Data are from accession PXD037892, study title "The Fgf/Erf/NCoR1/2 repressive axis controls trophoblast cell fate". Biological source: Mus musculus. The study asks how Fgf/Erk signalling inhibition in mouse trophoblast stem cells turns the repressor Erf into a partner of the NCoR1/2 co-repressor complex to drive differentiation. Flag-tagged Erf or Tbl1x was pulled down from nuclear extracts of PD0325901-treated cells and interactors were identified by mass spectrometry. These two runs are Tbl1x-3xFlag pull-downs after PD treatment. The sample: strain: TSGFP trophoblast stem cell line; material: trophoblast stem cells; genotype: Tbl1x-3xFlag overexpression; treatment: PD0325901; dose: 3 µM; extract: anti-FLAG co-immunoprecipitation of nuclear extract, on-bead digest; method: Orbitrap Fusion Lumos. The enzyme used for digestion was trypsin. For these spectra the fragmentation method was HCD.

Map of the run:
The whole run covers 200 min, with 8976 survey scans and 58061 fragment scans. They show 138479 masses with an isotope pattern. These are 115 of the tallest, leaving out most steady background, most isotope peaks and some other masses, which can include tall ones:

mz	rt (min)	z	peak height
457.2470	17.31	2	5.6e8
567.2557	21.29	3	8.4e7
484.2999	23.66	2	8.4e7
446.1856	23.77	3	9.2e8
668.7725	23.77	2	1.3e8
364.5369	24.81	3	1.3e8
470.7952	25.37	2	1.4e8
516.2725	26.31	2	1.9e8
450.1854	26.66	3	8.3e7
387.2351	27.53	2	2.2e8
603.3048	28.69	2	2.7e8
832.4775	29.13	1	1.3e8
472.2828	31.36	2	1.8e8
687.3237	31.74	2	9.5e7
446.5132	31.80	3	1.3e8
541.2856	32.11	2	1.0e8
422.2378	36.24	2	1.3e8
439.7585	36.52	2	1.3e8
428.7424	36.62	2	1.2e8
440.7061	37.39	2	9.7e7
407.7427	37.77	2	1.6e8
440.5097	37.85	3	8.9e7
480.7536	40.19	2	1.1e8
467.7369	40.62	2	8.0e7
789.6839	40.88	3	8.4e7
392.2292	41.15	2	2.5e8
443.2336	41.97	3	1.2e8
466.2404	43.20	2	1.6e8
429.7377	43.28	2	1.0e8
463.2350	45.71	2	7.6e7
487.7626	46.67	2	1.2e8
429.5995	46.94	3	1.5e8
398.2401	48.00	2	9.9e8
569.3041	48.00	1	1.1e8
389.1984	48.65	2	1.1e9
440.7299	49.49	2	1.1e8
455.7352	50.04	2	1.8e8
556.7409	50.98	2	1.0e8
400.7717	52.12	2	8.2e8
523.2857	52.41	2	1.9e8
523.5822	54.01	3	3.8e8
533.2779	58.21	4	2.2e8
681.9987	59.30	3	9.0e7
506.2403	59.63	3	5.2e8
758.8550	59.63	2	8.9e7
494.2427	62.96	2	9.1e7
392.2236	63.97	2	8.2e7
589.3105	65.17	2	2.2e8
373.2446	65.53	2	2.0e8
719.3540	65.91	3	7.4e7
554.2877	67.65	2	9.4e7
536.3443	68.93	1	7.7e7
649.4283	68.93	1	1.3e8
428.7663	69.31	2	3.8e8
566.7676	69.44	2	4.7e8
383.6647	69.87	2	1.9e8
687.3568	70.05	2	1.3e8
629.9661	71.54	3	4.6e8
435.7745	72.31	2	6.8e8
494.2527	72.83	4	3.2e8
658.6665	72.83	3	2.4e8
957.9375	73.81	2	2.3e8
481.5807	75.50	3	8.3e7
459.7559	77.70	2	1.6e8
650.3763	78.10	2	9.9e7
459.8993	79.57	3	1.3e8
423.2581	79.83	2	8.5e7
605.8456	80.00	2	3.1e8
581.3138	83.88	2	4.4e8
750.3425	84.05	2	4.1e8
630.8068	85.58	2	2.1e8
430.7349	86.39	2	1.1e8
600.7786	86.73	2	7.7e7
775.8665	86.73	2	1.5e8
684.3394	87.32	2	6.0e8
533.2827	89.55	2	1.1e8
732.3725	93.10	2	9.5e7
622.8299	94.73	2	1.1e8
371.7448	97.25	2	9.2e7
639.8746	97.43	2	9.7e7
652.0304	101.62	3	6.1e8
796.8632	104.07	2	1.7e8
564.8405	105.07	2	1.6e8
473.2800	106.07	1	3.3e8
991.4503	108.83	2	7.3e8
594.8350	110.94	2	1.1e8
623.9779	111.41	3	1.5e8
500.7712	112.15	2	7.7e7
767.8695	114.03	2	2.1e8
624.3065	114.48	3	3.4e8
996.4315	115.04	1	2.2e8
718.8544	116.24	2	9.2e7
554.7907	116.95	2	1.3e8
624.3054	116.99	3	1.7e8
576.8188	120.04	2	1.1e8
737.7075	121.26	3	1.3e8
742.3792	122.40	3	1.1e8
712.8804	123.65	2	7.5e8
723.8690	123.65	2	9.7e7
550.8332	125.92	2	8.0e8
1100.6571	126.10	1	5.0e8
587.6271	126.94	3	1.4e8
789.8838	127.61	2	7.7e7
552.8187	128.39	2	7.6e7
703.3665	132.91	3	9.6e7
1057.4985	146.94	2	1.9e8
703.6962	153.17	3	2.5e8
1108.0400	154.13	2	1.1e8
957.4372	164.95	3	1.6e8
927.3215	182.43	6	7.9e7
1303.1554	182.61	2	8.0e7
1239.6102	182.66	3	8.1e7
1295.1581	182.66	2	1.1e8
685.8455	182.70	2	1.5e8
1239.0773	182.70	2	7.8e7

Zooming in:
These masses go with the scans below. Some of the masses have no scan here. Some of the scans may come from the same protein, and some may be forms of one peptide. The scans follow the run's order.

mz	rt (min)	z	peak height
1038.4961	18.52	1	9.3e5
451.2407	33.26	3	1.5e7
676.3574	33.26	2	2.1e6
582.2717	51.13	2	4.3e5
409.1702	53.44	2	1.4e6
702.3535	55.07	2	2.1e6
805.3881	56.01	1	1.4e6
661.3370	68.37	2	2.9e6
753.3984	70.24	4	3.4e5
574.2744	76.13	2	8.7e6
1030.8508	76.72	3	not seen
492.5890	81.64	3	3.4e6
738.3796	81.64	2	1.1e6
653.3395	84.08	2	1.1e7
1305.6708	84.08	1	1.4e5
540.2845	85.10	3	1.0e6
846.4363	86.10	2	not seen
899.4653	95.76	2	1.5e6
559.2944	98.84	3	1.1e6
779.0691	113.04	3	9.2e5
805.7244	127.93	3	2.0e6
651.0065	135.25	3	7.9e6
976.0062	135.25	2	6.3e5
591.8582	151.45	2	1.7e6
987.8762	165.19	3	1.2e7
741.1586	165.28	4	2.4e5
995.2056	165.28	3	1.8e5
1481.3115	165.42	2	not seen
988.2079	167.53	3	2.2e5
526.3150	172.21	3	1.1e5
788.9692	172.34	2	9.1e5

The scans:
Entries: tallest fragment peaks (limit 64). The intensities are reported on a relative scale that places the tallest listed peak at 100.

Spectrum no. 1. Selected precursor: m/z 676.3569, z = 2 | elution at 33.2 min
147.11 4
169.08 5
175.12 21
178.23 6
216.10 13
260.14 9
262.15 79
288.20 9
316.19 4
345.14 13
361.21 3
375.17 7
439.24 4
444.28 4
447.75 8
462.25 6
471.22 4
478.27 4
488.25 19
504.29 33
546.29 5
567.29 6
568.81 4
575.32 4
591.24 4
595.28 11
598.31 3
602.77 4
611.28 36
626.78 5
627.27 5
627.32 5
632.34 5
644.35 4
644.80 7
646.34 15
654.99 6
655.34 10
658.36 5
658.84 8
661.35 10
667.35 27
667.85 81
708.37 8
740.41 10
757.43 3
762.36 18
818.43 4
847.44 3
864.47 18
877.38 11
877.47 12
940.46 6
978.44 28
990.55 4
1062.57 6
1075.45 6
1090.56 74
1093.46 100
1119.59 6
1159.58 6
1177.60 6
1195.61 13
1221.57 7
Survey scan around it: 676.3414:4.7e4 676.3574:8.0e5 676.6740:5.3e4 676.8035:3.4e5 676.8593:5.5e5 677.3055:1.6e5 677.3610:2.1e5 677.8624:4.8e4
Plausible peptides:
1. SQELHLRPESR, near certain
Peak labels: 175.12 is y1 +R; 262.15 is y2 +S; 488.25 is y4 +PE; 644.35 is y5 +R; 757.43 is y6 +L; 447.75 is y7^2 +H; 504.29 is y8^2 +L; 568.81 is y9^2 +E; 216.10 is b2 +SQ; 345.14 is b3 +E; 595.28 is b5 +LH; 708.37 is b6 +L; 864.47 is b7 +R; 1090.56 is b9 +PE; 1177.60 is b10 +S; 471.22 is y4-NH3; 627.32 is y5-NH3; 740.41 is y6-NH3; 877.47 is y7-NH3; 439.24 is y7-NH3^2; 990.55 is y8-NH3; 1119.59 is y9-NH3; 847.44 is b7-NH3; 1159.58 is b10-H2O; 567.29 is a5; 1062.57 is a9; 667.35 is p-H2O^2; 667.85 is p-NH3^2

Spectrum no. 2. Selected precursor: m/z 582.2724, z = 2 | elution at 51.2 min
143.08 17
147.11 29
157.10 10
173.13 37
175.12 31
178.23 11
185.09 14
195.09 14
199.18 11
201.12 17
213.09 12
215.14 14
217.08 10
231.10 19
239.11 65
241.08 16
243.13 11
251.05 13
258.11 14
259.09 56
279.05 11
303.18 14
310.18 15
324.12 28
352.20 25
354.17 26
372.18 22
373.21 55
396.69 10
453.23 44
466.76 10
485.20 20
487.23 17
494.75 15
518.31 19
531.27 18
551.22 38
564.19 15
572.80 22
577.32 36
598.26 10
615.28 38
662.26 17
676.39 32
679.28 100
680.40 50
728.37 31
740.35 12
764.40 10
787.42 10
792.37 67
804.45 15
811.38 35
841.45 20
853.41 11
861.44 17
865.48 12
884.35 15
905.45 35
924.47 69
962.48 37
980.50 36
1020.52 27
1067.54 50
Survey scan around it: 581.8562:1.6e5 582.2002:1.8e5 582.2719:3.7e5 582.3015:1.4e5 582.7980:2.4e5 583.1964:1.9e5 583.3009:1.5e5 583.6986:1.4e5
Plausible peptides:
1. EELIQNM[Oxidation]DR, near certain
Peak labels: 175.12 is y1 +R; 551.22 is y4 +NM[Oxidation]D; 679.28 is y5 +Q; 792.37 is y6 +I; 396.69 is y6^2; 905.45 is y7 +L; 453.23 is y7^2; 259.09 is b2 +EE; 372.18 is b3 +L; 487.23 is y4-CH4SO; 615.28 is y5-CH4SO; 662.26 is y5-NH3; 728.37 is y6-CH4SO; 841.45 is y7-CH4SO; 241.08 is b2-H2O; 354.17 is b3-H2O; 231.10 is a2
Probable second peptide in the scan: THLASDDLYK, charge 2, m/z 581.79; its peaks: 147.11 is y1; 239.11 is b2; 310.18 is y2; 352.20 is b3; 740.35 is y6; 811.38 is y7; 853.41 is b8; 924.47 is y8

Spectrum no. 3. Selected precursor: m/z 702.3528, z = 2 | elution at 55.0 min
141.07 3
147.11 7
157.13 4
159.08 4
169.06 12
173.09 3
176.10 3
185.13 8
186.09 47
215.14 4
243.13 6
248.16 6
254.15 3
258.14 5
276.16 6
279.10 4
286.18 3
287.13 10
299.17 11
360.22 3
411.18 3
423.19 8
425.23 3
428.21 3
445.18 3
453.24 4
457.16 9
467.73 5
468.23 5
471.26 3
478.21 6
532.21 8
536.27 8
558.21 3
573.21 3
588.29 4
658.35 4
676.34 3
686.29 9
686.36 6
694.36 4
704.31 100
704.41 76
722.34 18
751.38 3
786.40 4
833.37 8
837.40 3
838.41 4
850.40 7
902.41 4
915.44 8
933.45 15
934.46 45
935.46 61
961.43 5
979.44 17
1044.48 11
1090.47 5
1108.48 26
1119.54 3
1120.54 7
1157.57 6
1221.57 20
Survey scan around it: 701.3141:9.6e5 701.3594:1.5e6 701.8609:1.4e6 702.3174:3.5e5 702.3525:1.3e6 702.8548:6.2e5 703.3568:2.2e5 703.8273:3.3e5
Plausible peptides:
1. LATGQPSGSEDLTK, likely
Peak labels: 147.11 is y1 +K; 248.16 is y2 +T; 933.45 is y9; 185.13 is b2 +LA; 286.18 is b3 +T; 471.26 is b5 +GQ; 588.29 is y5-NH3; 915.44 is y9-H2O; 1044.48 is y10-NH3; 453.24 is b5-H2O; 694.36 is b8-H2O; 157.13 is a2

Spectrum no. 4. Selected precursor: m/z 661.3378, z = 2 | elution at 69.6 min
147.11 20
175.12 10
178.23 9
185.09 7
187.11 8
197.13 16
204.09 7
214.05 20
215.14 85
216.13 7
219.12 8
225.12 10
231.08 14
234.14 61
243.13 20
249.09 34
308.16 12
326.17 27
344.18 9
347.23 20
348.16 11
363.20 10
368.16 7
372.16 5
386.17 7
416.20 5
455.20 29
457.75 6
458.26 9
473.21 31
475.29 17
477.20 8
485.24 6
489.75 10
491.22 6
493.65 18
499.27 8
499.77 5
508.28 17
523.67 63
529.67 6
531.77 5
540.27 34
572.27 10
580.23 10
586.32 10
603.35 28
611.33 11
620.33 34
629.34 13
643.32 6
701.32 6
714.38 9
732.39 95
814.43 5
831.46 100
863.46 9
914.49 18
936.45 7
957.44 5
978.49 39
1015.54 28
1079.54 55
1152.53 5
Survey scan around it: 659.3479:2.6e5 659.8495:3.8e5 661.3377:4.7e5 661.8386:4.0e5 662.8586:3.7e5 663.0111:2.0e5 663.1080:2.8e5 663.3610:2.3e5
Plausible peptides:
1. EITM[Oxidation]VEQQISK, near certain
Peak labels: 147.11 is y1 +K; 234.14 is y2 +S; 347.23 is y3 +I; 475.29 is y4 +Q; 603.35 is y5 +Q; 732.39 is y6 +E; 831.46 is y7 +V; 978.49 is y8 +M[Oxidation]; 489.75 is y8^2; 1079.54 is y9 +T; 540.27 is y9^2; 243.13 is b2 +EI; 344.18 is b3 +T; 491.22 is b4 +M[Oxidation]; 216.13 is y2-H2O; 458.26 is y4-NH3; 586.32 is y5-NH3; 714.38 is y6-H2O; 814.43 is y7-NH3; 914.49 is y8-CH4SO; 457.75 is y8-CH4SO^2; 1015.54 is y9-CH4SO; 508.28 is y9-CH4SO^2; 531.77 is y9-NH3^2; 225.12 is b2-H2O; 326.17 is b3-H2O; 473.21 is b4-H2O; 572.27 is b5-H2O; 701.32 is b6-H2O; 957.44 is b8-H2O; 215.14 is a2; 629.34 is p-CH4SO^2; 231.08 is int(TM[Oxidation]-H2O); 249.09 is int(TM[Oxidation]); 348.16 is int(TM[Oxidation]V); 368.16 is int(EQQ-H2O); 386.17 is int(EQQ); 477.20 is int(TM[Oxidation]VE); 485.24 is int(VEQQ)

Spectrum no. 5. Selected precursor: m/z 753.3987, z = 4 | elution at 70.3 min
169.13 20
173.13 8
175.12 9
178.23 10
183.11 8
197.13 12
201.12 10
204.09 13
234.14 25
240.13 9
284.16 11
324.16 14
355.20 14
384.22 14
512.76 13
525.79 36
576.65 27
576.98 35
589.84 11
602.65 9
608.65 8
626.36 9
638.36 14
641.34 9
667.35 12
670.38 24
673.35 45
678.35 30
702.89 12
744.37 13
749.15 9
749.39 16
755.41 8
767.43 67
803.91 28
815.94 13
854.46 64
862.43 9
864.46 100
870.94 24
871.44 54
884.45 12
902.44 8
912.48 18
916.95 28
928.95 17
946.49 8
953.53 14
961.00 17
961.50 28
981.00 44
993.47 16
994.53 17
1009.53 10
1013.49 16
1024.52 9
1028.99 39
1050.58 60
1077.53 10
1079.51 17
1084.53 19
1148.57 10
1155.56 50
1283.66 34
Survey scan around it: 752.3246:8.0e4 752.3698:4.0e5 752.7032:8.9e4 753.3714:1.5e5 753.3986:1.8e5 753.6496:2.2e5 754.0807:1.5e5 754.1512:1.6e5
Plausible peptides:
1. KQQQLEEEAAKPPEPEKPVSPPPIESK, near certain
Peak labels: 234.14 is y2 +SK; 670.38 is y6; 767.43 is y7 +P; 384.22 is y7^2; 854.46 is y8 +S; 953.53 is y9 +V; 1050.58 is y10 +P; 525.79 is y10^2; 589.84 is y11^2 +K; 702.89 is y13^2 +PE; 815.94 is y15^2 +PE; 864.46 is y16^2 +P; 576.65 is y16^3; 961.50 is y26^3; 626.36 is b5; 755.41 is b6 +E; 884.45 is b7 +E; 1013.49 is b8 +E; 1084.53 is b9 +A; 1155.56 is b10 +A; 1283.66 is b11 +K; 803.91 is b14^2 +PPE; 916.95 is b16^2 +PE; 981.00 is b17^2 +K; 240.13 is b2-NH3; 749.15 is p-NH3^4; 169.13 is int(PV-CO); 197.13 is int(PV); 284.16 is int(PVS); 324.16 is int(PPE); 355.20 is int(PEK); 678.35 is int(PPEPEK); 576.98 is y16^3 isotope

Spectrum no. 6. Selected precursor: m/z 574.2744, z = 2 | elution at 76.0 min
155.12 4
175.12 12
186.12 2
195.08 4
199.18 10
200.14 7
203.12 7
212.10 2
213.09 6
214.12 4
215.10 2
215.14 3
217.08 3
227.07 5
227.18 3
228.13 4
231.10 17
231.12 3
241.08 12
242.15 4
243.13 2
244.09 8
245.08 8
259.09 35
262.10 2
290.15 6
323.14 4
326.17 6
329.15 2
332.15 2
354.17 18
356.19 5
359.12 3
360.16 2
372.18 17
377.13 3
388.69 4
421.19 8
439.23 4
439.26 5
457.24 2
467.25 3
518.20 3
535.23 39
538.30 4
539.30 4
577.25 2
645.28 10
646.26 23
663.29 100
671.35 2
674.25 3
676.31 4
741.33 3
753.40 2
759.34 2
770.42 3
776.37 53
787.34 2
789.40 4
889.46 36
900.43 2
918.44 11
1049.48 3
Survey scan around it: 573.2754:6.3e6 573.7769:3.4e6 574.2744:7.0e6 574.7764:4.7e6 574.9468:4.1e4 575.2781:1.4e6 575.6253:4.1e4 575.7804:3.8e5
Relative to scan 2, this peptide measures about 16.00 Da lighter. Shared peaks include that scan's b2, b3 and y1. Moved by the same mass, divided by the ion's charge: that scan's y4 to 535.23, y5 to 663.29, y6 to 776.37, y6^2 to 388.69, y7 to 889.46.
Plausible peptides:
1. EELIQNMDR, near certain
Peak labels: 175.12 is y1 +R; 290.15 is y2 +D; 421.19 is y3 +M; 535.23 is y4 +N; 663.29 is y5 +Q; 332.15 is y5^2; 776.37 is y6 +I; 388.69 is y6^2; 889.46 is y7 +L; 259.09 is b2 +EE; 372.18 is b3 +L; 518.20 is y4-NH3; 645.28 is y5-H2O; 646.26 is y5-NH3; 323.14 is y5-H2O^2; 759.34 is y6-NH3; 241.08 is b2-H2O; 354.17 is b3-H2O; 467.25 is b4-H2O; 231.10 is a2; 199.18 is int(LI-CO); 215.14 is int(EL-CO); 227.18 is int(LI); 242.15 is int(IQ); 243.13 is int(EL); 356.19 is int(IQN)

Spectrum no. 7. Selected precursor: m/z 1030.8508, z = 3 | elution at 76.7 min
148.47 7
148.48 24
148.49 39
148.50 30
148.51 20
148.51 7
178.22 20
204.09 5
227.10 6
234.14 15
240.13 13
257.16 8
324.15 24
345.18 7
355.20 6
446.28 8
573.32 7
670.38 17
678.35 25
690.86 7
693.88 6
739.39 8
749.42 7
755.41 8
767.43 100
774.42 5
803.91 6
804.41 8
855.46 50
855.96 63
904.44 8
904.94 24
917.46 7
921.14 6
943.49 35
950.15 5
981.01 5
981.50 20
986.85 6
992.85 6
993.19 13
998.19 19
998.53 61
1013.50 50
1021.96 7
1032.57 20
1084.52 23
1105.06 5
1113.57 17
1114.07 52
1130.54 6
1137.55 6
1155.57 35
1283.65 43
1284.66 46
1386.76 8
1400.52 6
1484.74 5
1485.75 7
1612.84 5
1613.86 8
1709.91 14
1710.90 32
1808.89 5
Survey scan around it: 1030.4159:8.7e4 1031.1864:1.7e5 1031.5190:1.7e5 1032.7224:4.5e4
Relative to scan 5, this peptide measures about 79.96 Da heavier. Shared peaks include that scan's b9, b10, b11, b14^2, b17^2, y2, y6 and y7. Moved by the same mass, divided by the ion's charge: that scan's y10 to 1130.54, y16^2 to 904.44.
Plausible peptides:
1. KQQQLEEEAAKPPEPEKPVS[Phospho]PPPIESK, very likely
Peak labels: 234.14 is y2 +SK; 573.32 is y5 +PIE; 670.38 is y6 +P; 767.43 is y7 +P; 1130.54 is y10 +PVS[Phospho]; 1484.74 is y13 +PEK; 904.44 is y16^2 +PPE; 257.16 is b2 +KQ; 755.41 is b6; 1084.52 is b9 +EEA; 1155.57 is b10 +A; 1283.65 is b11 +K; 690.86 is b12^2 +P; 739.39 is b13^2 +P; 803.91 is b14^2 +E; 981.01 is b17^2 +PEK; 345.18 is y3-H2O; 749.42 is y7-H2O; 1032.57 is y10-H3PO4; 1386.76 is y13-H3PO4; 693.88 is y13-H3PO4^2; 1612.84 is y15-H3PO4; 1709.91 is y16-H3PO4; 855.46 is y16-H3PO4^2; 240.13 is b2-NH3; 1137.55 is b10-H2O; 1113.57 is b20-H3PO4^2; 998.19 is p-H3PO4^3; 227.10 is int(PE); 324.15 is int(PPE); 355.20 is int(PEK); 678.35 is int(PPEPEK); 804.41 is b14^2 isotope; 855.96 is y16-H3PO4^2 isotope; 998.53 is p-H3PO4^3 isotope; 1284.66 is b11 isotope; 1485.75 is y13 isotope

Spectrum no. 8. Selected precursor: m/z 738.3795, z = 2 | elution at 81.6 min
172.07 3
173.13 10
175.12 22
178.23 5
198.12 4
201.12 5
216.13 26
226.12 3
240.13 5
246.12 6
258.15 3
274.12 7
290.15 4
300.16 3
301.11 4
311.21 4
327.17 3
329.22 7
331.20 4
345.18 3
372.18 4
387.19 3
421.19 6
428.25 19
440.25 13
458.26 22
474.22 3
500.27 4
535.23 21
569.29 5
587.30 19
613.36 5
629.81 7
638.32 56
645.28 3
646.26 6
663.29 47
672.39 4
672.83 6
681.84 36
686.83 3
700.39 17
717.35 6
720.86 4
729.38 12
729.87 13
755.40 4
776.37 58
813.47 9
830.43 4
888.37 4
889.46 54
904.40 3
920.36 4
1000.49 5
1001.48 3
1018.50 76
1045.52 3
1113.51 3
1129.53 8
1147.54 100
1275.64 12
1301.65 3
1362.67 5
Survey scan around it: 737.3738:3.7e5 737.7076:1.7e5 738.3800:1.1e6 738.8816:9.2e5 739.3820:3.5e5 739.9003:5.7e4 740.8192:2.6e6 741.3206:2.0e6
Against scan 6, this peptide measures about 328.21 Da heavier. Recurring here: that scan's y1, y2, y3, y4, y5, y6 and y7. Shifted by that mass: scan 6's b2 to 587.30 (b5 here), b3 to 700.39 (b6 here).
Plausible peptides:
1. LSKEELIQNMDR, near certain
Peak labels: 175.12 is y1 +R; 290.15 is y2 +D; 421.19 is y3 +M; 535.23 is y4 +N; 663.29 is y5 +Q; 776.37 is y6 +I; 889.46 is y7 +L; 1018.50 is y8 +E; 1147.54 is y9 +E; 1275.64 is y10 +K; 638.32 is y10^2; 1362.67 is y11 +S; 681.84 is y11^2; 201.12 is b2 +LS; 329.22 is b3 +K; 458.26 is b4 +E; 587.30 is b5 +E; 700.39 is b6 +L; 813.47 is b7 +I; 1301.65 is b11; 645.28 is y5-H2O; 646.26 is y5-NH3; 1000.49 is y8-H2O; 1001.48 is y8-NH3; 1129.53 is y9-H2O; 629.81 is y10-NH3^2; 672.83 is y11-H2O^2; 311.21 is b3-H2O; 440.25 is b4-H2O; 569.29 is b5-H2O; 173.13 is a2; 672.39 is a6; 729.38 is p-H2O^2; 729.87 is p-NH3^2; 198.12 is int(SK-H2O); 216.13 is int(SK); 240.13 is int(KE-H2O); 258.15 is int(KE); 327.17 is int(SKE-H2O); 345.18 is int(SKE); 372.18 is int(EEL); 387.19 is int(KEE); 474.22 is int(SKEE); 500.27 is int(KEEL)

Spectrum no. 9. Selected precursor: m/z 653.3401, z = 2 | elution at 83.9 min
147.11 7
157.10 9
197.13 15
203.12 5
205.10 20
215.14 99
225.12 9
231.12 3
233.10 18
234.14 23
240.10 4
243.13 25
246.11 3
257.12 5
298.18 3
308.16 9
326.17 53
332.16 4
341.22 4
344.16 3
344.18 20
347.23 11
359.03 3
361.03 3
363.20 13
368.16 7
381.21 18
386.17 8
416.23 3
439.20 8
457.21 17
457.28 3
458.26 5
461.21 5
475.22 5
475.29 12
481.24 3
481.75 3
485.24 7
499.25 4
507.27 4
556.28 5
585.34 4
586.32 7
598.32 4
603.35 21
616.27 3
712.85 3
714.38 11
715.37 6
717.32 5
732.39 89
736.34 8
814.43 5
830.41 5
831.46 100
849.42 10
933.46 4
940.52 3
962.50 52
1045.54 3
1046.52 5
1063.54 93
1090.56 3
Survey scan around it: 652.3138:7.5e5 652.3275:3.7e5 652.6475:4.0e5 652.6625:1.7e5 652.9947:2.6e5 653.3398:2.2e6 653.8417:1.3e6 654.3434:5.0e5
Compared with scan 4, this peptide measures about 16.00 Da lighter. Shared peaks include that scan's b3, y1, y2, y3, y4, y5, y6 and y7. Shifted by that mass, divided by the ion's charge: that scan's b4 to 475.22, y8 to 962.50, y8^2 to 481.75, y9 to 1063.54.
Plausible peptides:
1. EITMVEQQISK, near certain
Peak labels: 147.11 is y1 +K; 234.14 is y2 +S; 347.23 is y3 +I; 475.29 is y4 +Q; 603.35 is y5 +Q; 732.39 is y6 +E; 831.46 is y7 +V; 416.23 is y7^2; 962.50 is y8 +M; 481.75 is y8^2; 1063.54 is y9 +T; 243.13 is b2 +EI; 344.18 is b3 +T; 475.22 is b4 +M; 457.28 is y4-H2O; 458.26 is y4-NH3; 585.34 is y5-H2O; 586.32 is y5-NH3; 714.38 is y6-H2O; 715.37 is y6-NH3; 814.43 is y7-NH3; 1045.54 is y9-H2O; 1046.52 is y9-NH3; 225.12 is b2-H2O; 326.17 is b3-H2O; 457.21 is b4-H2O; 556.28 is b5-H2O; 215.14 is a2; 203.12 is int(MV-CO); 205.10 is int(TM-CO); 231.12 is int(MV); 233.10 is int(TM); 257.12 is int(QQ); 332.16 is int(TMV); 368.16 is int(EQQ-H2O); 386.17 is int(EQQ); 461.21 is int(TMVE); 485.24 is int(VEQQ); 499.25 is int(EQQI)

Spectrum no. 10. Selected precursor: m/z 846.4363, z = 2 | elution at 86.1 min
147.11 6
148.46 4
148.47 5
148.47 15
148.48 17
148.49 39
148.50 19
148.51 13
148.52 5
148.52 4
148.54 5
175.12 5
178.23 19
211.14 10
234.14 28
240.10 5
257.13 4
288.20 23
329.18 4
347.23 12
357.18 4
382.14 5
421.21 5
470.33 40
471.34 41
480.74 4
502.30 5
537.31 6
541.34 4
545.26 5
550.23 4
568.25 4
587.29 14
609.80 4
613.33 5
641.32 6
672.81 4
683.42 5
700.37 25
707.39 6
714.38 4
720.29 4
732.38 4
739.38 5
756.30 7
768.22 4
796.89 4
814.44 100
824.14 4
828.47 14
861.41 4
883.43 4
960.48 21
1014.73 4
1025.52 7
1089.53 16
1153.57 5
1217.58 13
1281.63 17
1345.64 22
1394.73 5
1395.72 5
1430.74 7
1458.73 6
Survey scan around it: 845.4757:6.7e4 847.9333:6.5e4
Against scan 4, the neutral mass is about 370.20 Da heavier. Shared peaks include that scan's y1, y2, y3 and y6. Moved by the same mass: that scan's b2 to 613.33 (b5 here), b3 to 714.38 (b6 here), b4 to 861.41 (b7 here).
Plausible peptides:
1. VDREITM[Oxidation]VEQQISK, near certain
Peak labels: 147.11 is y1 +K; 234.14 is y2 +S; 347.23 is y3 +I; 732.38 is y6 +EQQ; 739.38 is y12^2; 796.89 is y13^2 +D; 613.33 is b5; 714.38 is b6 +T; 861.41 is b7 +M[Oxidation]; 960.48 is b8 +V; 480.74 is b8^2; 1089.53 is b9 +E; 545.26 is b9^2; 1217.58 is b10 +Q; 1345.64 is b11 +Q; 1458.73 is b12 +I; 814.44 is y7-NH3; 707.39 is y12-CH4SO^2; 1025.52 is b9-CH4SO; 1153.57 is b10-CH4SO; 1281.63 is b11-CH4SO; 1394.73 is b12-CH4SO; 1430.74 is a12; 329.18 is int(QIS); 357.18 is int(VEQ)

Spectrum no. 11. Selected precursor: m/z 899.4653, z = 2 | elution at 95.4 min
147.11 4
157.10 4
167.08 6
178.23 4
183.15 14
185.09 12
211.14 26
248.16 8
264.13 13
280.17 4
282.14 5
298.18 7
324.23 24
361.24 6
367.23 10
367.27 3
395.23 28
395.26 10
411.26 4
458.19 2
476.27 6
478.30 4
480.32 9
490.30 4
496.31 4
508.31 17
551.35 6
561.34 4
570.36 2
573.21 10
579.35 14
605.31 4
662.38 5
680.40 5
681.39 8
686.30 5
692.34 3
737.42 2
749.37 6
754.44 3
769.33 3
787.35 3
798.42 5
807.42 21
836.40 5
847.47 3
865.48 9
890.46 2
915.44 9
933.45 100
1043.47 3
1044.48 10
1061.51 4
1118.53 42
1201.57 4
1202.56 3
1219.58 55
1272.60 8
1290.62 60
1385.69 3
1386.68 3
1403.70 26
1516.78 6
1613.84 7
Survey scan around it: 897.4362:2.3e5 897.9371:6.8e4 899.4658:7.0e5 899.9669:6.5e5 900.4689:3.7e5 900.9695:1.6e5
Plausible peptides:
1. PSPLLATGQPSGSEDLTK, near certain
Peak labels: 147.11 is y1 +K; 248.16 is y2 +T; 361.24 is y3 +L; 476.27 is y4 +D; 605.31 is y5 +E; 692.34 is y6 +S; 749.37 is y7 +G; 836.40 is y8 +S; 933.45 is y9 +P; 1061.51 is y10 +Q; 1118.53 is y11 +G; 1219.58 is y12 +T; 1290.62 is y13 +A; 1403.70 is y14 +L; 1516.78 is y15 +L; 1613.84 is y16 +P; 807.42 is y16^2; 185.09 is b2 +PS; 282.14 is b3 +P; 395.23 is b4 +L; 508.31 is b5 +L; 579.35 is b6 +A; 680.40 is b7 +T; 737.42 is b8 +G; 865.48 is b9 +Q; 915.44 is y9-H2O; 1044.48 is y10-NH3; 1201.57 is y12-H2O; 1202.56 is y12-NH3; 1272.60 is y13-H2O; 1385.69 is y14-H2O; 1386.68 is y14-NH3; 798.42 is y16-H2O^2; 167.08 is b2-H2O; 264.13 is b3-H2O; 490.30 is b5-H2O; 561.34 is b6-H2O; 662.38 is b7-H2O; 847.47 is b9-H2O; 157.10 is a2; 367.23 is a4; 480.32 is a5; 551.35 is a6; 890.46 is p-H2O^2; 183.15 is int(PL-CO); 211.14 is int(PL); 280.17 is int(SPL-H2O); 298.18 is int(SPL); 324.23 is int(PLL); 395.26 is int(PLLA); 411.26 is int(SPLL); 458.19 is int(PSGSE); 496.31 is int(PLLAT); 573.21 is int(PSGSED)

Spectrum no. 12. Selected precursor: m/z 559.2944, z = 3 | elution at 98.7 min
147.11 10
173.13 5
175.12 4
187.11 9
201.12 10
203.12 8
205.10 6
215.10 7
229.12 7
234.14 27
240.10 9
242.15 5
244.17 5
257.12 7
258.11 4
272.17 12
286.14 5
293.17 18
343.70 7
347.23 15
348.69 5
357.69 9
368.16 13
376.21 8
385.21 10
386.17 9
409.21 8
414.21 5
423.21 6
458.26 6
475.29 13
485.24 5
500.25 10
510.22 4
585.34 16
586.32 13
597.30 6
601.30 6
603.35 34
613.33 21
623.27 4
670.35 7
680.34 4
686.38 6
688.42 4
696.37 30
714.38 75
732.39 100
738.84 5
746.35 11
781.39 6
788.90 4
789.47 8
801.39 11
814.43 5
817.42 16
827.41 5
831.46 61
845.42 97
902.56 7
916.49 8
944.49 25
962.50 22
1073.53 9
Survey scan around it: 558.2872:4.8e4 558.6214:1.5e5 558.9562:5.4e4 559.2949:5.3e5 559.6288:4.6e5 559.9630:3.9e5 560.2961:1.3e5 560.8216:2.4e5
Relative to scan 10, this peptide measures about 16.00 Da lighter. The peaks in common include scan 10's b5, b6, y1, y2, y3 and y6. Shifted by that mass, divided by the ion's charge: scan 10's b7 to 845.42, b8 to 944.49, b9 to 1073.53, y13^2 to 788.90.
Plausible peptides:
1. VDREITMVEQQISK, near certain
Peak labels: 147.11 is y1 +K; 234.14 is y2 +S; 347.23 is y3 +I; 475.29 is y4 +Q; 603.35 is y5 +Q; 732.39 is y6 +E; 831.46 is y7 +V; 962.50 is y8 +M; 788.90 is y13^2; 215.10 is b2 +VD; 500.25 is b4 +RE; 613.33 is b5 +I; 714.38 is b6 +T; 357.69 is b6^2; 845.42 is b7 +M; 423.21 is b7^2; 944.49 is b8 +V; 1073.53 is b9 +E; 601.30 is b10^2 +Q; 458.26 is y4-NH3; 585.34 is y5-H2O; 586.32 is y5-NH3; 293.17 is y5-H2O^2; 814.43 is y7-NH3; 696.37 is b6-H2O; 348.69 is b6-H2O^2; 827.41 is b7-H2O; 414.21 is b7-H2O^2; 187.11 is a2; 686.38 is a6; 817.42 is a7; 916.49 is a8; 173.13 is int(IS-CO); 201.12 is int(IS); 229.12 is int(VE); 240.10 is int(EQ-H2O); 242.15 is int(QI); 257.12 is int(QQ); 258.11 is int(EQ); 368.16 is int(EQQ-H2O); 386.17 is int(EQQ); 485.24 is int(VEQQ)

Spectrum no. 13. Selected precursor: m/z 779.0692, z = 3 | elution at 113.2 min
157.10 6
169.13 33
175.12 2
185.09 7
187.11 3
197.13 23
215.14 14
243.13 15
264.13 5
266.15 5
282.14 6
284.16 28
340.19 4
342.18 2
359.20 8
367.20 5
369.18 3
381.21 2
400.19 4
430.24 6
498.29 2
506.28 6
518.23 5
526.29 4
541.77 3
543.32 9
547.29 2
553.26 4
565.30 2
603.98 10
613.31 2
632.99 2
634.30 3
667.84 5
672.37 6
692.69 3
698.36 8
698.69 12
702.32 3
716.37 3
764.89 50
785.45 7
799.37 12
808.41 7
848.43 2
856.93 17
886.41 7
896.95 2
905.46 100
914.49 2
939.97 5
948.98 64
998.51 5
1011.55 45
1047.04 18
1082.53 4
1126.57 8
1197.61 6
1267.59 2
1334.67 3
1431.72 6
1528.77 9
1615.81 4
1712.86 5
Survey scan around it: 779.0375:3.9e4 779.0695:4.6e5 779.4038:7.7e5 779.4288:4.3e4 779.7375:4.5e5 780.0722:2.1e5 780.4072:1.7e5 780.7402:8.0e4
Plausible peptides:
1. LEPVSPPSPPHADPELELAPSR, near certain
Peak labels: 175.12 is y1 +R; 359.20 is y3 +PS; 430.24 is y4 +A; 543.32 is y5 +L; 672.37 is y6 +E; 785.45 is y7 +L; 914.49 is y8 +E; 1011.55 is y9 +P; 506.28 is y9^2; 1126.57 is y10 +D; 1197.61 is y11 +A; 1334.67 is y12 +H; 667.84 is y12^2; 1431.72 is y13 +P; 716.37 is y13^2; 1528.77 is y14 +P; 764.89 is y14^2; 1615.81 is y15 +S; 808.41 is y15^2; 1712.86 is y16 +P; 856.93 is y16^2; 905.46 is y17^2 +P; 948.98 is y18^2 +S; 998.51 is y19^2 +V; 1047.04 is y20^2 +P; 698.36 is y20^3; 243.13 is b2 +LE; 340.19 is b3 +P; 526.29 is b5 +VS; 342.18 is y3-NH3; 939.97 is y18-H2O^2; 215.14 is a2; 498.29 is a5; 157.10 is int(SP-CO); 169.13 is int(PV-CO); 185.09 is int(SP); 187.11 is int(VS); 197.13 is int(PV); 264.13 is int(SPP-H2O); 266.15 is int(PVS-H2O); 282.14 is int(SPP); 284.16 is int(PVS); 369.18 is int(SPPS); 381.21 is int(PVSP); 518.23 is int(PPHAD); 565.30 is int(PVSPPS); 613.31 is int(PPSPPH); 698.69 is y20^3 isotope

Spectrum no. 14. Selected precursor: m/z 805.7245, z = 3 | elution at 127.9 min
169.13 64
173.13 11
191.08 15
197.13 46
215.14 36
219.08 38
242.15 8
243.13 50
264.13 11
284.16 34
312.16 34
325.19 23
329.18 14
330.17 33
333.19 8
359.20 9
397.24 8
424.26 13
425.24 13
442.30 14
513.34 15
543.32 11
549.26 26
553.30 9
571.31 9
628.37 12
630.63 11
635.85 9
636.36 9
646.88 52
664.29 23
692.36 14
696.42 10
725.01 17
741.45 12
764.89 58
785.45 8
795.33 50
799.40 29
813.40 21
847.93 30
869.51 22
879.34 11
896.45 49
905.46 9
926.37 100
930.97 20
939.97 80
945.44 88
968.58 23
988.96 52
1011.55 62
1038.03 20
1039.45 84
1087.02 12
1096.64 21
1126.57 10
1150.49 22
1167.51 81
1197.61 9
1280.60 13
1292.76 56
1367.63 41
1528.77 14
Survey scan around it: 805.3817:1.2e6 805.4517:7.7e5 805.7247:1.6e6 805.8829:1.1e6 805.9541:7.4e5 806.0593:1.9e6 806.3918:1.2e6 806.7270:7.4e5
Compared with scan 13, the neutral mass is about 79.97 Da heavier. Shared peaks include scan 13's y3, y5, y7, y9, y10, y11, y14 and y14^2. Shifted by that mass, divided by the ion's charge: that scan's y17^2 to 945.44, y18^2 to 988.96, y20^2 to 1087.02, y20^3 to 725.01.
Plausible peptides:
1. LEPVSPPS[Phospho]PPHADPELELAPSR, near certain
Peak labels: 359.20 is y3 +PSR; 543.32 is y5 +LA; 785.45 is y7 +LE; 1011.55 is y9 +PE; 1126.57 is y10 +D; 1197.61 is y11 +A; 1528.77 is y14 +PPH; 764.89 is y14^2; 945.44 is y17^2 +PPS[Phospho]; 988.96 is y18^2 +S; 1087.02 is y20^2 +PV; 725.01 is y20^3; 243.13 is b2 +LE; 799.40 is y15-H3PO4^2; 847.93 is y16-H3PO4^2; 896.45 is y17-H3PO4^2; 939.97 is y18-H3PO4^2; 1038.03 is y20-H3PO4^2; 215.14 is a2; 284.16 is int(PVS)

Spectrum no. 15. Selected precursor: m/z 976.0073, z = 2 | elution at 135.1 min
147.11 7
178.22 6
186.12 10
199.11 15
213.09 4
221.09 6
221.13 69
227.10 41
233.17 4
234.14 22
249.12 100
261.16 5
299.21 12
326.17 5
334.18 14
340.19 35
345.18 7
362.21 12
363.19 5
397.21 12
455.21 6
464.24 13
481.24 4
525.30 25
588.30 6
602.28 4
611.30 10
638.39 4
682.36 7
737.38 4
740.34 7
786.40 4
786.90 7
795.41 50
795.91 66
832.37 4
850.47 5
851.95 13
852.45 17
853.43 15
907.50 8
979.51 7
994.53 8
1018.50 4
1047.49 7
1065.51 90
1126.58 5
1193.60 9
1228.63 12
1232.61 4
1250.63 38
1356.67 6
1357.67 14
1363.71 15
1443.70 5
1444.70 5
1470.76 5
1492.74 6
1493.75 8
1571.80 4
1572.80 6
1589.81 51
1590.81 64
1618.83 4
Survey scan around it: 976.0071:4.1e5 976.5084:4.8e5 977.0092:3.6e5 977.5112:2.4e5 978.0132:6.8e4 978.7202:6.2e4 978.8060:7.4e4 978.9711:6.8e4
Plausible peptides:
1. TFLPELGKPDIEFTESK, near certain
Peak labels: 147.11 is y1 +K; 234.14 is y2 +S; 363.19 is y3 +E; 464.24 is y4 +T; 611.30 is y5 +F; 740.34 is y6 +E; 853.43 is y7 +I; 1065.51 is y9 +PD; 1193.60 is y10 +K; 1250.63 is y11 +G; 1363.71 is y12 +L; 682.36 is y12^2; 1492.74 is y13 +E; 1589.81 is y14 +P; 795.41 is y14^2; 851.95 is y15^2 +L; 249.12 is b2 +TF; 362.21 is b3 +L; 588.30 is b5 +PE; 345.18 is y3-H2O; 1047.49 is y9-H2O; 1232.61 is y11-H2O; 1470.76 is b13-NH3; 1571.80 is b14-NH3; 786.40 is b14-NH3^2; 221.13 is a2; 186.12 is int(GK); 199.11 is int(PE-CO); 213.09 is int(PD); 227.10 is int(PE); 233.17 is int(FL-CO); 261.16 is int(FL); 299.21 is int(LGK); 326.17 is int(PDI); 340.19 is int(LPE); 397.21 is int(PELG); 455.21 is int(PDIE); 525.30 is int(PELGK); 602.28 is int(PDIEF); 786.90 is b14-NH3^2 isotope; 795.91 is y14^2 isotope; 852.45 is y15^2 isotope; 1493.75 is y13 isotope; 1572.80 is b14-NH3 isotope; 1590.81 is y14 isotope

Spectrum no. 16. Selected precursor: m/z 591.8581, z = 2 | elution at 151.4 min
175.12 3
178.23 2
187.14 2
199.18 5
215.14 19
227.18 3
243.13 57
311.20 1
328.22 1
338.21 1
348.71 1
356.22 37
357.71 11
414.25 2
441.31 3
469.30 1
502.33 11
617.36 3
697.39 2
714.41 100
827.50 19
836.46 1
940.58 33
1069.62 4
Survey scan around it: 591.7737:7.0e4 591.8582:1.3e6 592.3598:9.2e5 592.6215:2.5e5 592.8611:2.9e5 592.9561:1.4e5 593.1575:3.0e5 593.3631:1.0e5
Plausible peptides:
1. LELLPDTLLR, near certain
Peak labels: 175.12 is y1 +R; 502.33 is y4 +TLL; 617.36 is y5 +D; 714.41 is y6 +P; 357.71 is y6^2; 827.50 is y7 +L; 414.25 is y7^2; 940.58 is y8 +L; 1069.62 is y9 +E; 243.13 is b2 +LE; 356.22 is b3 +L; 469.30 is b4 +L; 697.39 is y6-NH3; 348.71 is y6-H2O^2; 338.21 is b3-H2O; 215.14 is a2; 328.22 is a3; 441.31 is a4; 199.18 is int(LL-CO); 227.18 is int(LL)

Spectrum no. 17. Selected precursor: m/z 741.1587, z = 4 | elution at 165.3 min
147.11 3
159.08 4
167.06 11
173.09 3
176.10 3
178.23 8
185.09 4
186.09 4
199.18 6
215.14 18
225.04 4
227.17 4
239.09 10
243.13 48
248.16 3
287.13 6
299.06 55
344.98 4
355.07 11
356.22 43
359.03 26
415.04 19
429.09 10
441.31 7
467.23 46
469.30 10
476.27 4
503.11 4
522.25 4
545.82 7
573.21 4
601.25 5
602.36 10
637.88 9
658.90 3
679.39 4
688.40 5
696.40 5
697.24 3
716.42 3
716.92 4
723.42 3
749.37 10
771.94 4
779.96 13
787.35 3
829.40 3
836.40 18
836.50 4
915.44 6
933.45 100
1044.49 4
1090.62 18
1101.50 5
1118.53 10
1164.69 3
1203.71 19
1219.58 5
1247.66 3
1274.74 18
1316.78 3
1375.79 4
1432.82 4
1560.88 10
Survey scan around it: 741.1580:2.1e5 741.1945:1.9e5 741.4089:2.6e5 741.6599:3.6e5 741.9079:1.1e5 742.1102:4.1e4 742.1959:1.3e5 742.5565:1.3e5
Compared with scan 11, the neutral mass is about 1163.69 Da heavier. The peaks in common include scan 11's y1, y2, y4, y7, y8, y9, y11 and y12.
Plausible peptides:
1. LELLPDTLLRPSPLLATGQPSGSEDLTK, near certain
Peak labels: 147.11 is y1 +K; 248.16 is y2 +T; 476.27 is y4 +DL; 749.37 is y7 +GSE; 836.40 is y8 +S; 933.45 is y9 +P; 467.23 is y9^2; 1118.53 is y11 +GQ; 1219.58 is y12 +T; 243.13 is b2 +LE; 356.22 is b3 +L; 469.30 is b4 +L; 1164.69 is b10; 723.42 is b13^2 +PSP; 779.96 is b14^2 +L; 836.50 is b15^2 +L; 915.44 is y9-H2O; 1044.49 is y10-NH3; 522.25 is y10-H2O^2; 1101.50 is y11-NH3; 215.14 is a2; 441.31 is a4; 159.08 is int(TG); 173.09 is int(AT); 185.09 is int(PS); 186.09 is int(GQ); 199.18 is int(LL-CO); 227.17 is int(LL); 287.13 is int(TGQ); 573.21 is int(PSGSED); 696.40 is int(PDTLLR)

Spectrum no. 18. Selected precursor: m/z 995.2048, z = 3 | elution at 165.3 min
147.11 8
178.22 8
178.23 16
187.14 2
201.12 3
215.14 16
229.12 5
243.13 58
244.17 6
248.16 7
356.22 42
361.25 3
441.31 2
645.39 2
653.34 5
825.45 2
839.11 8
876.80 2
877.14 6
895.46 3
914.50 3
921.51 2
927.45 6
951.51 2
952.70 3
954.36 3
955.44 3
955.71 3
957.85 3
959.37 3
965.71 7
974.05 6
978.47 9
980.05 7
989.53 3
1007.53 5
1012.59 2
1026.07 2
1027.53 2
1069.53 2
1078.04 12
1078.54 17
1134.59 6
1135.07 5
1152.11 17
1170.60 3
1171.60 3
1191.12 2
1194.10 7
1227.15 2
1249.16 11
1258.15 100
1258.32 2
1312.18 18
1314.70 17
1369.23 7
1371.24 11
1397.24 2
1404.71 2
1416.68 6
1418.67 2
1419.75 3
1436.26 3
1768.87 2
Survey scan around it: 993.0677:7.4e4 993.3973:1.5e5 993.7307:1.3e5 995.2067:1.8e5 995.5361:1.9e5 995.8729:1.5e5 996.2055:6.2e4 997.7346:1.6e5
Plausible peptides:
1. LELLPDTLLRPSPLLATGQPSGSEDLTK with a sodium ion in place of a proton (+21.982 Da); the site is not settled, toss-up
Peak labels: 147.11 is y1 +K; 248.16 is y2 +T; 361.25 is y3 +L; 1152.11 is y22^2; 1258.15 is y24^2 +PD; 1314.70 is y25^2 +L; 876.80 is y25^3; 1371.24 is y26^2 +L; 914.50 is y26^3; 243.13 is b2 +LE; 356.22 is b3 +L; 1312.18 is b25^2; 1249.16 is y24-H2O^2; 215.14 is a2; 989.53 is p-NH3^3; 201.12 is int(DL-CO); 229.12 is int(DL); 877.14 is y25^3 isotope

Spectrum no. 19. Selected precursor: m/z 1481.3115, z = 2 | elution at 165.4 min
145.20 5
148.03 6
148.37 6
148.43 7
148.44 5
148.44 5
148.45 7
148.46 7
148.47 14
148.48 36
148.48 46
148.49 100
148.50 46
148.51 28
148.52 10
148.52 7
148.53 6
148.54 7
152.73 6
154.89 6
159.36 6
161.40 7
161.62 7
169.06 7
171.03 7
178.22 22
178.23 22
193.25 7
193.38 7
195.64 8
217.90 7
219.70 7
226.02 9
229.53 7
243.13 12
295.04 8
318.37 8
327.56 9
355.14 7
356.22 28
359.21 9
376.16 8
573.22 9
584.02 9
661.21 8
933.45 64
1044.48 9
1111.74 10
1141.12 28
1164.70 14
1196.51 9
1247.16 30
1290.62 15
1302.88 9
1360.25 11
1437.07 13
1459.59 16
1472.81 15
Same neutral mass as scan 17, in a different charge state and at about the same time. Recurring here: that scan's b2, b3, b10 and y9.
Plausible peptides:
1. LELLPDTLLRPSPLLATGQPSGSEDLTK, very likely
Peak labels: 933.45 is y9; 1290.62 is y13; 1141.12 is y22^2; 1247.16 is y24^2 +PD; 1360.25 is y26^2 +LL; 243.13 is b2 +LE; 356.22 is b3 +L; 1164.70 is b10; 1044.48 is y10-NH3; 1472.81 is p-NH3^2; 573.22 is int(PSGSED)

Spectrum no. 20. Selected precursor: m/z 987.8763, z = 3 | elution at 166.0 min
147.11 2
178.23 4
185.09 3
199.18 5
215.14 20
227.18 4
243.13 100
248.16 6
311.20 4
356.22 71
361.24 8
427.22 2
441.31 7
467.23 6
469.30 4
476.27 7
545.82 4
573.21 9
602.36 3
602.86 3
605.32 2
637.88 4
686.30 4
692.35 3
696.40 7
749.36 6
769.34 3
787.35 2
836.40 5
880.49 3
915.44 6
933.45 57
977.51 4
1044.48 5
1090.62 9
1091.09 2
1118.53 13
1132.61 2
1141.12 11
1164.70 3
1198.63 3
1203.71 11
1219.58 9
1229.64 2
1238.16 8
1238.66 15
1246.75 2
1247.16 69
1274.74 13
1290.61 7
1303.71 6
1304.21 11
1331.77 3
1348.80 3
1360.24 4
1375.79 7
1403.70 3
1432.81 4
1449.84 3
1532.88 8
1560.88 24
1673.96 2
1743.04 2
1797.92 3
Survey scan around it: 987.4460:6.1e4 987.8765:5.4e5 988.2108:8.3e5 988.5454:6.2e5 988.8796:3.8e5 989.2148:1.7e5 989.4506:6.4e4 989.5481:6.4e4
Same neutral mass as scan 19, in a different charge state. Shared peaks include that scan's b2, b3, b10, y9, y13, y22^2, y24^2 and y26^2.
Plausible peptides:
1. LELLPDTLLRPSPLLATGQPSGSEDLTK, near certain
Peak labels: 147.11 is y1 +K; 248.16 is y2 +T; 361.24 is y3 +L; 476.27 is y4 +D; 605.32 is y5 +E; 692.35 is y6 +S; 749.36 is y7 +G; 836.40 is y8 +S; 933.45 is y9 +P; 467.23 is y9^2; 1118.53 is y11 +GQ; 1219.58 is y12 +T; 1290.61 is y13 +A; 1403.70 is y14 +L; 1797.92 is y18; 977.51 is y19^2 +R; 1141.12 is y22^2 +TLL; 1198.63 is y23^2 +D; 1247.16 is y24^2 +P; 1303.71 is y25^2 +L; 1360.24 is y26^2 +L; 243.13 is b2 +LE; 356.22 is b3 +L; 469.30 is b4 +L; 1164.70 is b10; 1743.04 is b16; 915.44 is y9-H2O; 1044.48 is y10-NH3; 1132.61 is y22-NH3^2; 1238.16 is y24-H2O^2; 1238.66 is y24-NH3^2; 215.14 is a2; 441.31 is a4; 185.09 is int(PS); 199.18 is int(LL-CO); 227.18 is int(LL); 427.22 is int(LPDT); 573.21 is int(PSGSED); 696.40 is int(PDTLLR); 1304.21 is y25^2 isotope

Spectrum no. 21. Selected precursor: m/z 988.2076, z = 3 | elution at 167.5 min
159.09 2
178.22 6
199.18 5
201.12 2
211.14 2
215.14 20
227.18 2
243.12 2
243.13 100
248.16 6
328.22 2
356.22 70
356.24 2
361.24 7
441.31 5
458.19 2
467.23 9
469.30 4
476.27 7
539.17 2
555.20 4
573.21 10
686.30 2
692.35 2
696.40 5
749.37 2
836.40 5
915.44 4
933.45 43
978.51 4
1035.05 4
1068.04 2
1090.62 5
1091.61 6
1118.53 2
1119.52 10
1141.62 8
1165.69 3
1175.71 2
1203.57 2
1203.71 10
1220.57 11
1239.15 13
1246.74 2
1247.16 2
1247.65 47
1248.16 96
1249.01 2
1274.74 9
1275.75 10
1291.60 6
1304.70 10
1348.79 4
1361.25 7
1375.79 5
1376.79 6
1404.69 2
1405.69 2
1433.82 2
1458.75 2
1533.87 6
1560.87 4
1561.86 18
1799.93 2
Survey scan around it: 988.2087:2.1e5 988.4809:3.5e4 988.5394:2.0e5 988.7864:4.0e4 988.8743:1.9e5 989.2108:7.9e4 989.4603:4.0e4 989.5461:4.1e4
Relative to scan 19, the neutral mass is about 0.99 Da heavier. The peaks in common include scan 19's b2, b3 and y9. Moved by the same mass, divided by the ion's charge: that scan's y13 to 1291.60, y22^2 to 1141.62, y24^2 to 1247.65.
Plausible peptides:
1. LELLPDTLLRPSPLLATGQ[Deamidated]PSGSEDLTK, very likely
Peak labels: 248.16 is y2 +TK; 361.24 is y3 +L; 476.27 is y4 +D; 692.35 is y6 +SE; 749.37 is y7 +G; 836.40 is y8 +S; 933.45 is y9 +P; 467.23 is y9^2; 1119.52 is y11 +GQ[Deamidated]; 1220.57 is y12 +T; 1291.60 is y13 +A; 1404.69 is y14 +L; 1141.62 is y22^2; 1247.65 is y24^2 +PD; 243.13 is b2 +LE; 356.22 is b3 +L; 469.30 is b4 +L; 1348.79 is b12; 915.44 is y9-H2O; 1239.15 is y24-NH3^2; 215.14 is a2; 328.22 is a3; 441.31 is a4; 199.18 is int(LL-CO); 211.14 is int(LP); 227.18 is int(LL); 458.19 is int(PSGSE); 573.21 is int(PSGSED); 696.40 is int(PDTLLR); 1248.16 is y24^2 isotope; 1405.69 is y14 isotope

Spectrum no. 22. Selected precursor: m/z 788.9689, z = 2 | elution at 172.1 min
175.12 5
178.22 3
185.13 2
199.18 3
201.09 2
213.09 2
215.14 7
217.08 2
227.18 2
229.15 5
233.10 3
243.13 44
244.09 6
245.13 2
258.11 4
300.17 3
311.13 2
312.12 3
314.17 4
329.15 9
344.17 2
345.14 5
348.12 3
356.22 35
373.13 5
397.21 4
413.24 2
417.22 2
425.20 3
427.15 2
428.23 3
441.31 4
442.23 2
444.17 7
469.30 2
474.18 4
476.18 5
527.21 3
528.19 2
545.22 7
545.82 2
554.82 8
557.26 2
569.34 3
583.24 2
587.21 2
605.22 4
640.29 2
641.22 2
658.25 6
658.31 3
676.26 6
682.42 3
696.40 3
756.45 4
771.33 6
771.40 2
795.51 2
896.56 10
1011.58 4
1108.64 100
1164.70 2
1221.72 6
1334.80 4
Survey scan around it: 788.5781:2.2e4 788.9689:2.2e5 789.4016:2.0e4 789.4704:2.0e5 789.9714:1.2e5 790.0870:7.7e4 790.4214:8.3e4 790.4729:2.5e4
Against scan 16, this peptide measures about 394.22 Da heavier. Shared peaks include scan 16's b2, b3 and b4. Moved by the same mass, divided by the ion's charge: that scan's y1 to 569.34 (y5 here), y4 to 896.56 (y8 here), y5 to 1011.58 (y9 here), y6 to 1108.64 (y10 here), y6^2 to 554.82 (y10^2 here).
Plausible peptides:
1. LELLPDTLLRPSPL, near certain
Peak labels: 229.15 is y2 +PL; 413.24 is y4 +PS; 569.34 is y5 +R; 682.42 is y6 +L; 795.51 is y7 +L; 896.56 is y8 +T; 1011.58 is y9 +D; 1108.64 is y10 +P; 554.82 is y10^2; 1221.72 is y11 +L; 1334.80 is y12 +L; 243.13 is b2 +LE; 356.22 is b3 +L; 469.30 is b4 +L; 1164.70 is b10; 545.82 is y10-H2O^2; 215.14 is a2; 441.31 is a4; 199.18 is int(LL-CO); 213.09 is int(PD); 217.08 is int(DT); 227.18 is int(LL); 696.40 is int(PDTLLR)

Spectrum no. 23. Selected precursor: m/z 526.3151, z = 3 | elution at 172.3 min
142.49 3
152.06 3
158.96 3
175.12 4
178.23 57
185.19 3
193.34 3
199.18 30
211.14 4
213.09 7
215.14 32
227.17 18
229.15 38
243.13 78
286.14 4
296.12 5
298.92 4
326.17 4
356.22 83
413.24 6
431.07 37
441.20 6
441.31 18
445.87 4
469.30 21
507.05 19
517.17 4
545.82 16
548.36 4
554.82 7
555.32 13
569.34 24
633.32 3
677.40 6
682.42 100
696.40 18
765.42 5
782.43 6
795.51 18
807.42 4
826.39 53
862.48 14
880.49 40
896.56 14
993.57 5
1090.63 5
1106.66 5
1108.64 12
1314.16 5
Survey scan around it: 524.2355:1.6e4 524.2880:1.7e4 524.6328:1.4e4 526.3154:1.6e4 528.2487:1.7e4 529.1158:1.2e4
Same neutral mass as scan 22, at another charge and at about the same time. Recurring here: that scan's y2, y4, y5, y6, y7, y8, y10 and y10^2.
Plausible peptides:
1. LELLPDTLLRPSPL, near certain
Peak labels: 229.15 is y2 +PL; 413.24 is y4 +PS; 569.34 is y5 +R; 682.42 is y6 +L; 795.51 is y7 +L; 896.56 is y8 +T; 1108.64 is y10 +PD; 554.82 is y10^2; 243.13 is b2 +LE; 356.22 is b3 +L; 469.30 is b4 +L; 782.43 is b7 +PDT; 211.14 is y2-H2O; 993.57 is y9-H2O; 1090.63 is y10-H2O; 545.82 is y10-H2O^2; 215.14 is a2; 441.31 is a4; 199.18 is int(LL-CO); 213.09 is int(PD); 227.17 is int(LL); 326.17 is int(LPD); 696.40 is int(PDTLLR)

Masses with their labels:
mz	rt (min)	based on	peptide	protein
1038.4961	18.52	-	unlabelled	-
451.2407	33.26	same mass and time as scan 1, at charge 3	SQELHLRPESR	Ncor2
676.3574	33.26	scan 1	SQELHLRPESR	Ncor2
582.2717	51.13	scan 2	EELIQNM[Oxidation]DR	Ncor2
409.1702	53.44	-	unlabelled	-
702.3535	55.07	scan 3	LATGQPSGSEDLTK (uncertain)	Ncor2, if the peptide is right
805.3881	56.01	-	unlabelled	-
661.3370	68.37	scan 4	EITM[Oxidation]VEQQISK	Ncor2
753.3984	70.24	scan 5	KQQQLEEEAAKPPEPEKPVSPPPIESK	Ncor2
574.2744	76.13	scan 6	EELIQNMDR	Ncor2
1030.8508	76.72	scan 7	KQQQLEEEAAKPPEPEKPVS[Phospho]PPPIESK	Ncor2
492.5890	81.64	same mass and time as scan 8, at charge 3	LSKEELIQNMDR	Ncor2
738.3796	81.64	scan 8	LSKEELIQNMDR	Ncor2
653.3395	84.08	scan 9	EITMVEQQISK	Ncor2
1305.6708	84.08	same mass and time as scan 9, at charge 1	EITMVEQQISK	Ncor2
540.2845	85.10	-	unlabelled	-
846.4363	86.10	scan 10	VDREITM[Oxidation]VEQQISK	Ncor2
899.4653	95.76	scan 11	PSPLLATGQPSGSEDLTK	Ncor2
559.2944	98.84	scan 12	VDREITMVEQQISK	Ncor2
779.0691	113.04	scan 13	LEPVSPPSPPHADPELELAPSR	Ncor2
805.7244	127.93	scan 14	LEPVSPPS[Phospho]PPHADPELELAPSR	Ncor2
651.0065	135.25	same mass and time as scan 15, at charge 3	TFLPELGKPDIEFTESK	Ncor2
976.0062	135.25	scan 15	TFLPELGKPDIEFTESK	Ncor2
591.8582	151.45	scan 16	LELLPDTLLR	Ncor2
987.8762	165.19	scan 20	LELLPDTLLRPSPLLATGQPSGSEDLTK	Ncor2
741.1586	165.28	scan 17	LELLPDTLLRPSPLLATGQPSGSEDLTK	Ncor2
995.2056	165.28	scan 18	LELLPDTLLRPSPLLATGQPSGSEDLTK with a sodium ion in place of a proton (+21.982 Da); the site is not settled (only a guess)	Ncor2, if the peptide is right
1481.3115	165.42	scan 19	LELLPDTLLRPSPLLATGQPSGSEDLTK	Ncor2
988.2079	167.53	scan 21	LELLPDTLLRPSPLLATGQ[Deamidated]PSGSEDLTK	Ncor2
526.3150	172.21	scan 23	LELLPDTLLRPSPL	Ncor2
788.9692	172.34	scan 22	LELLPDTLLRPSPL	Ncor2

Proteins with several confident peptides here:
- Scans 1, 2, 4, 5, 6, 7, 8, 9, 10, 11, 12, 13, 14, 15, 16, 17, 19, 20, 21, 22 and 23: 12 peptides of Nuclear receptor corepressor 2 (Ncor2, Q9WU42). These scans cover residues 79-106, 110-137, 145-192 and 196-222 of its 2472 residues. Scans 3 and 18 may belong here too.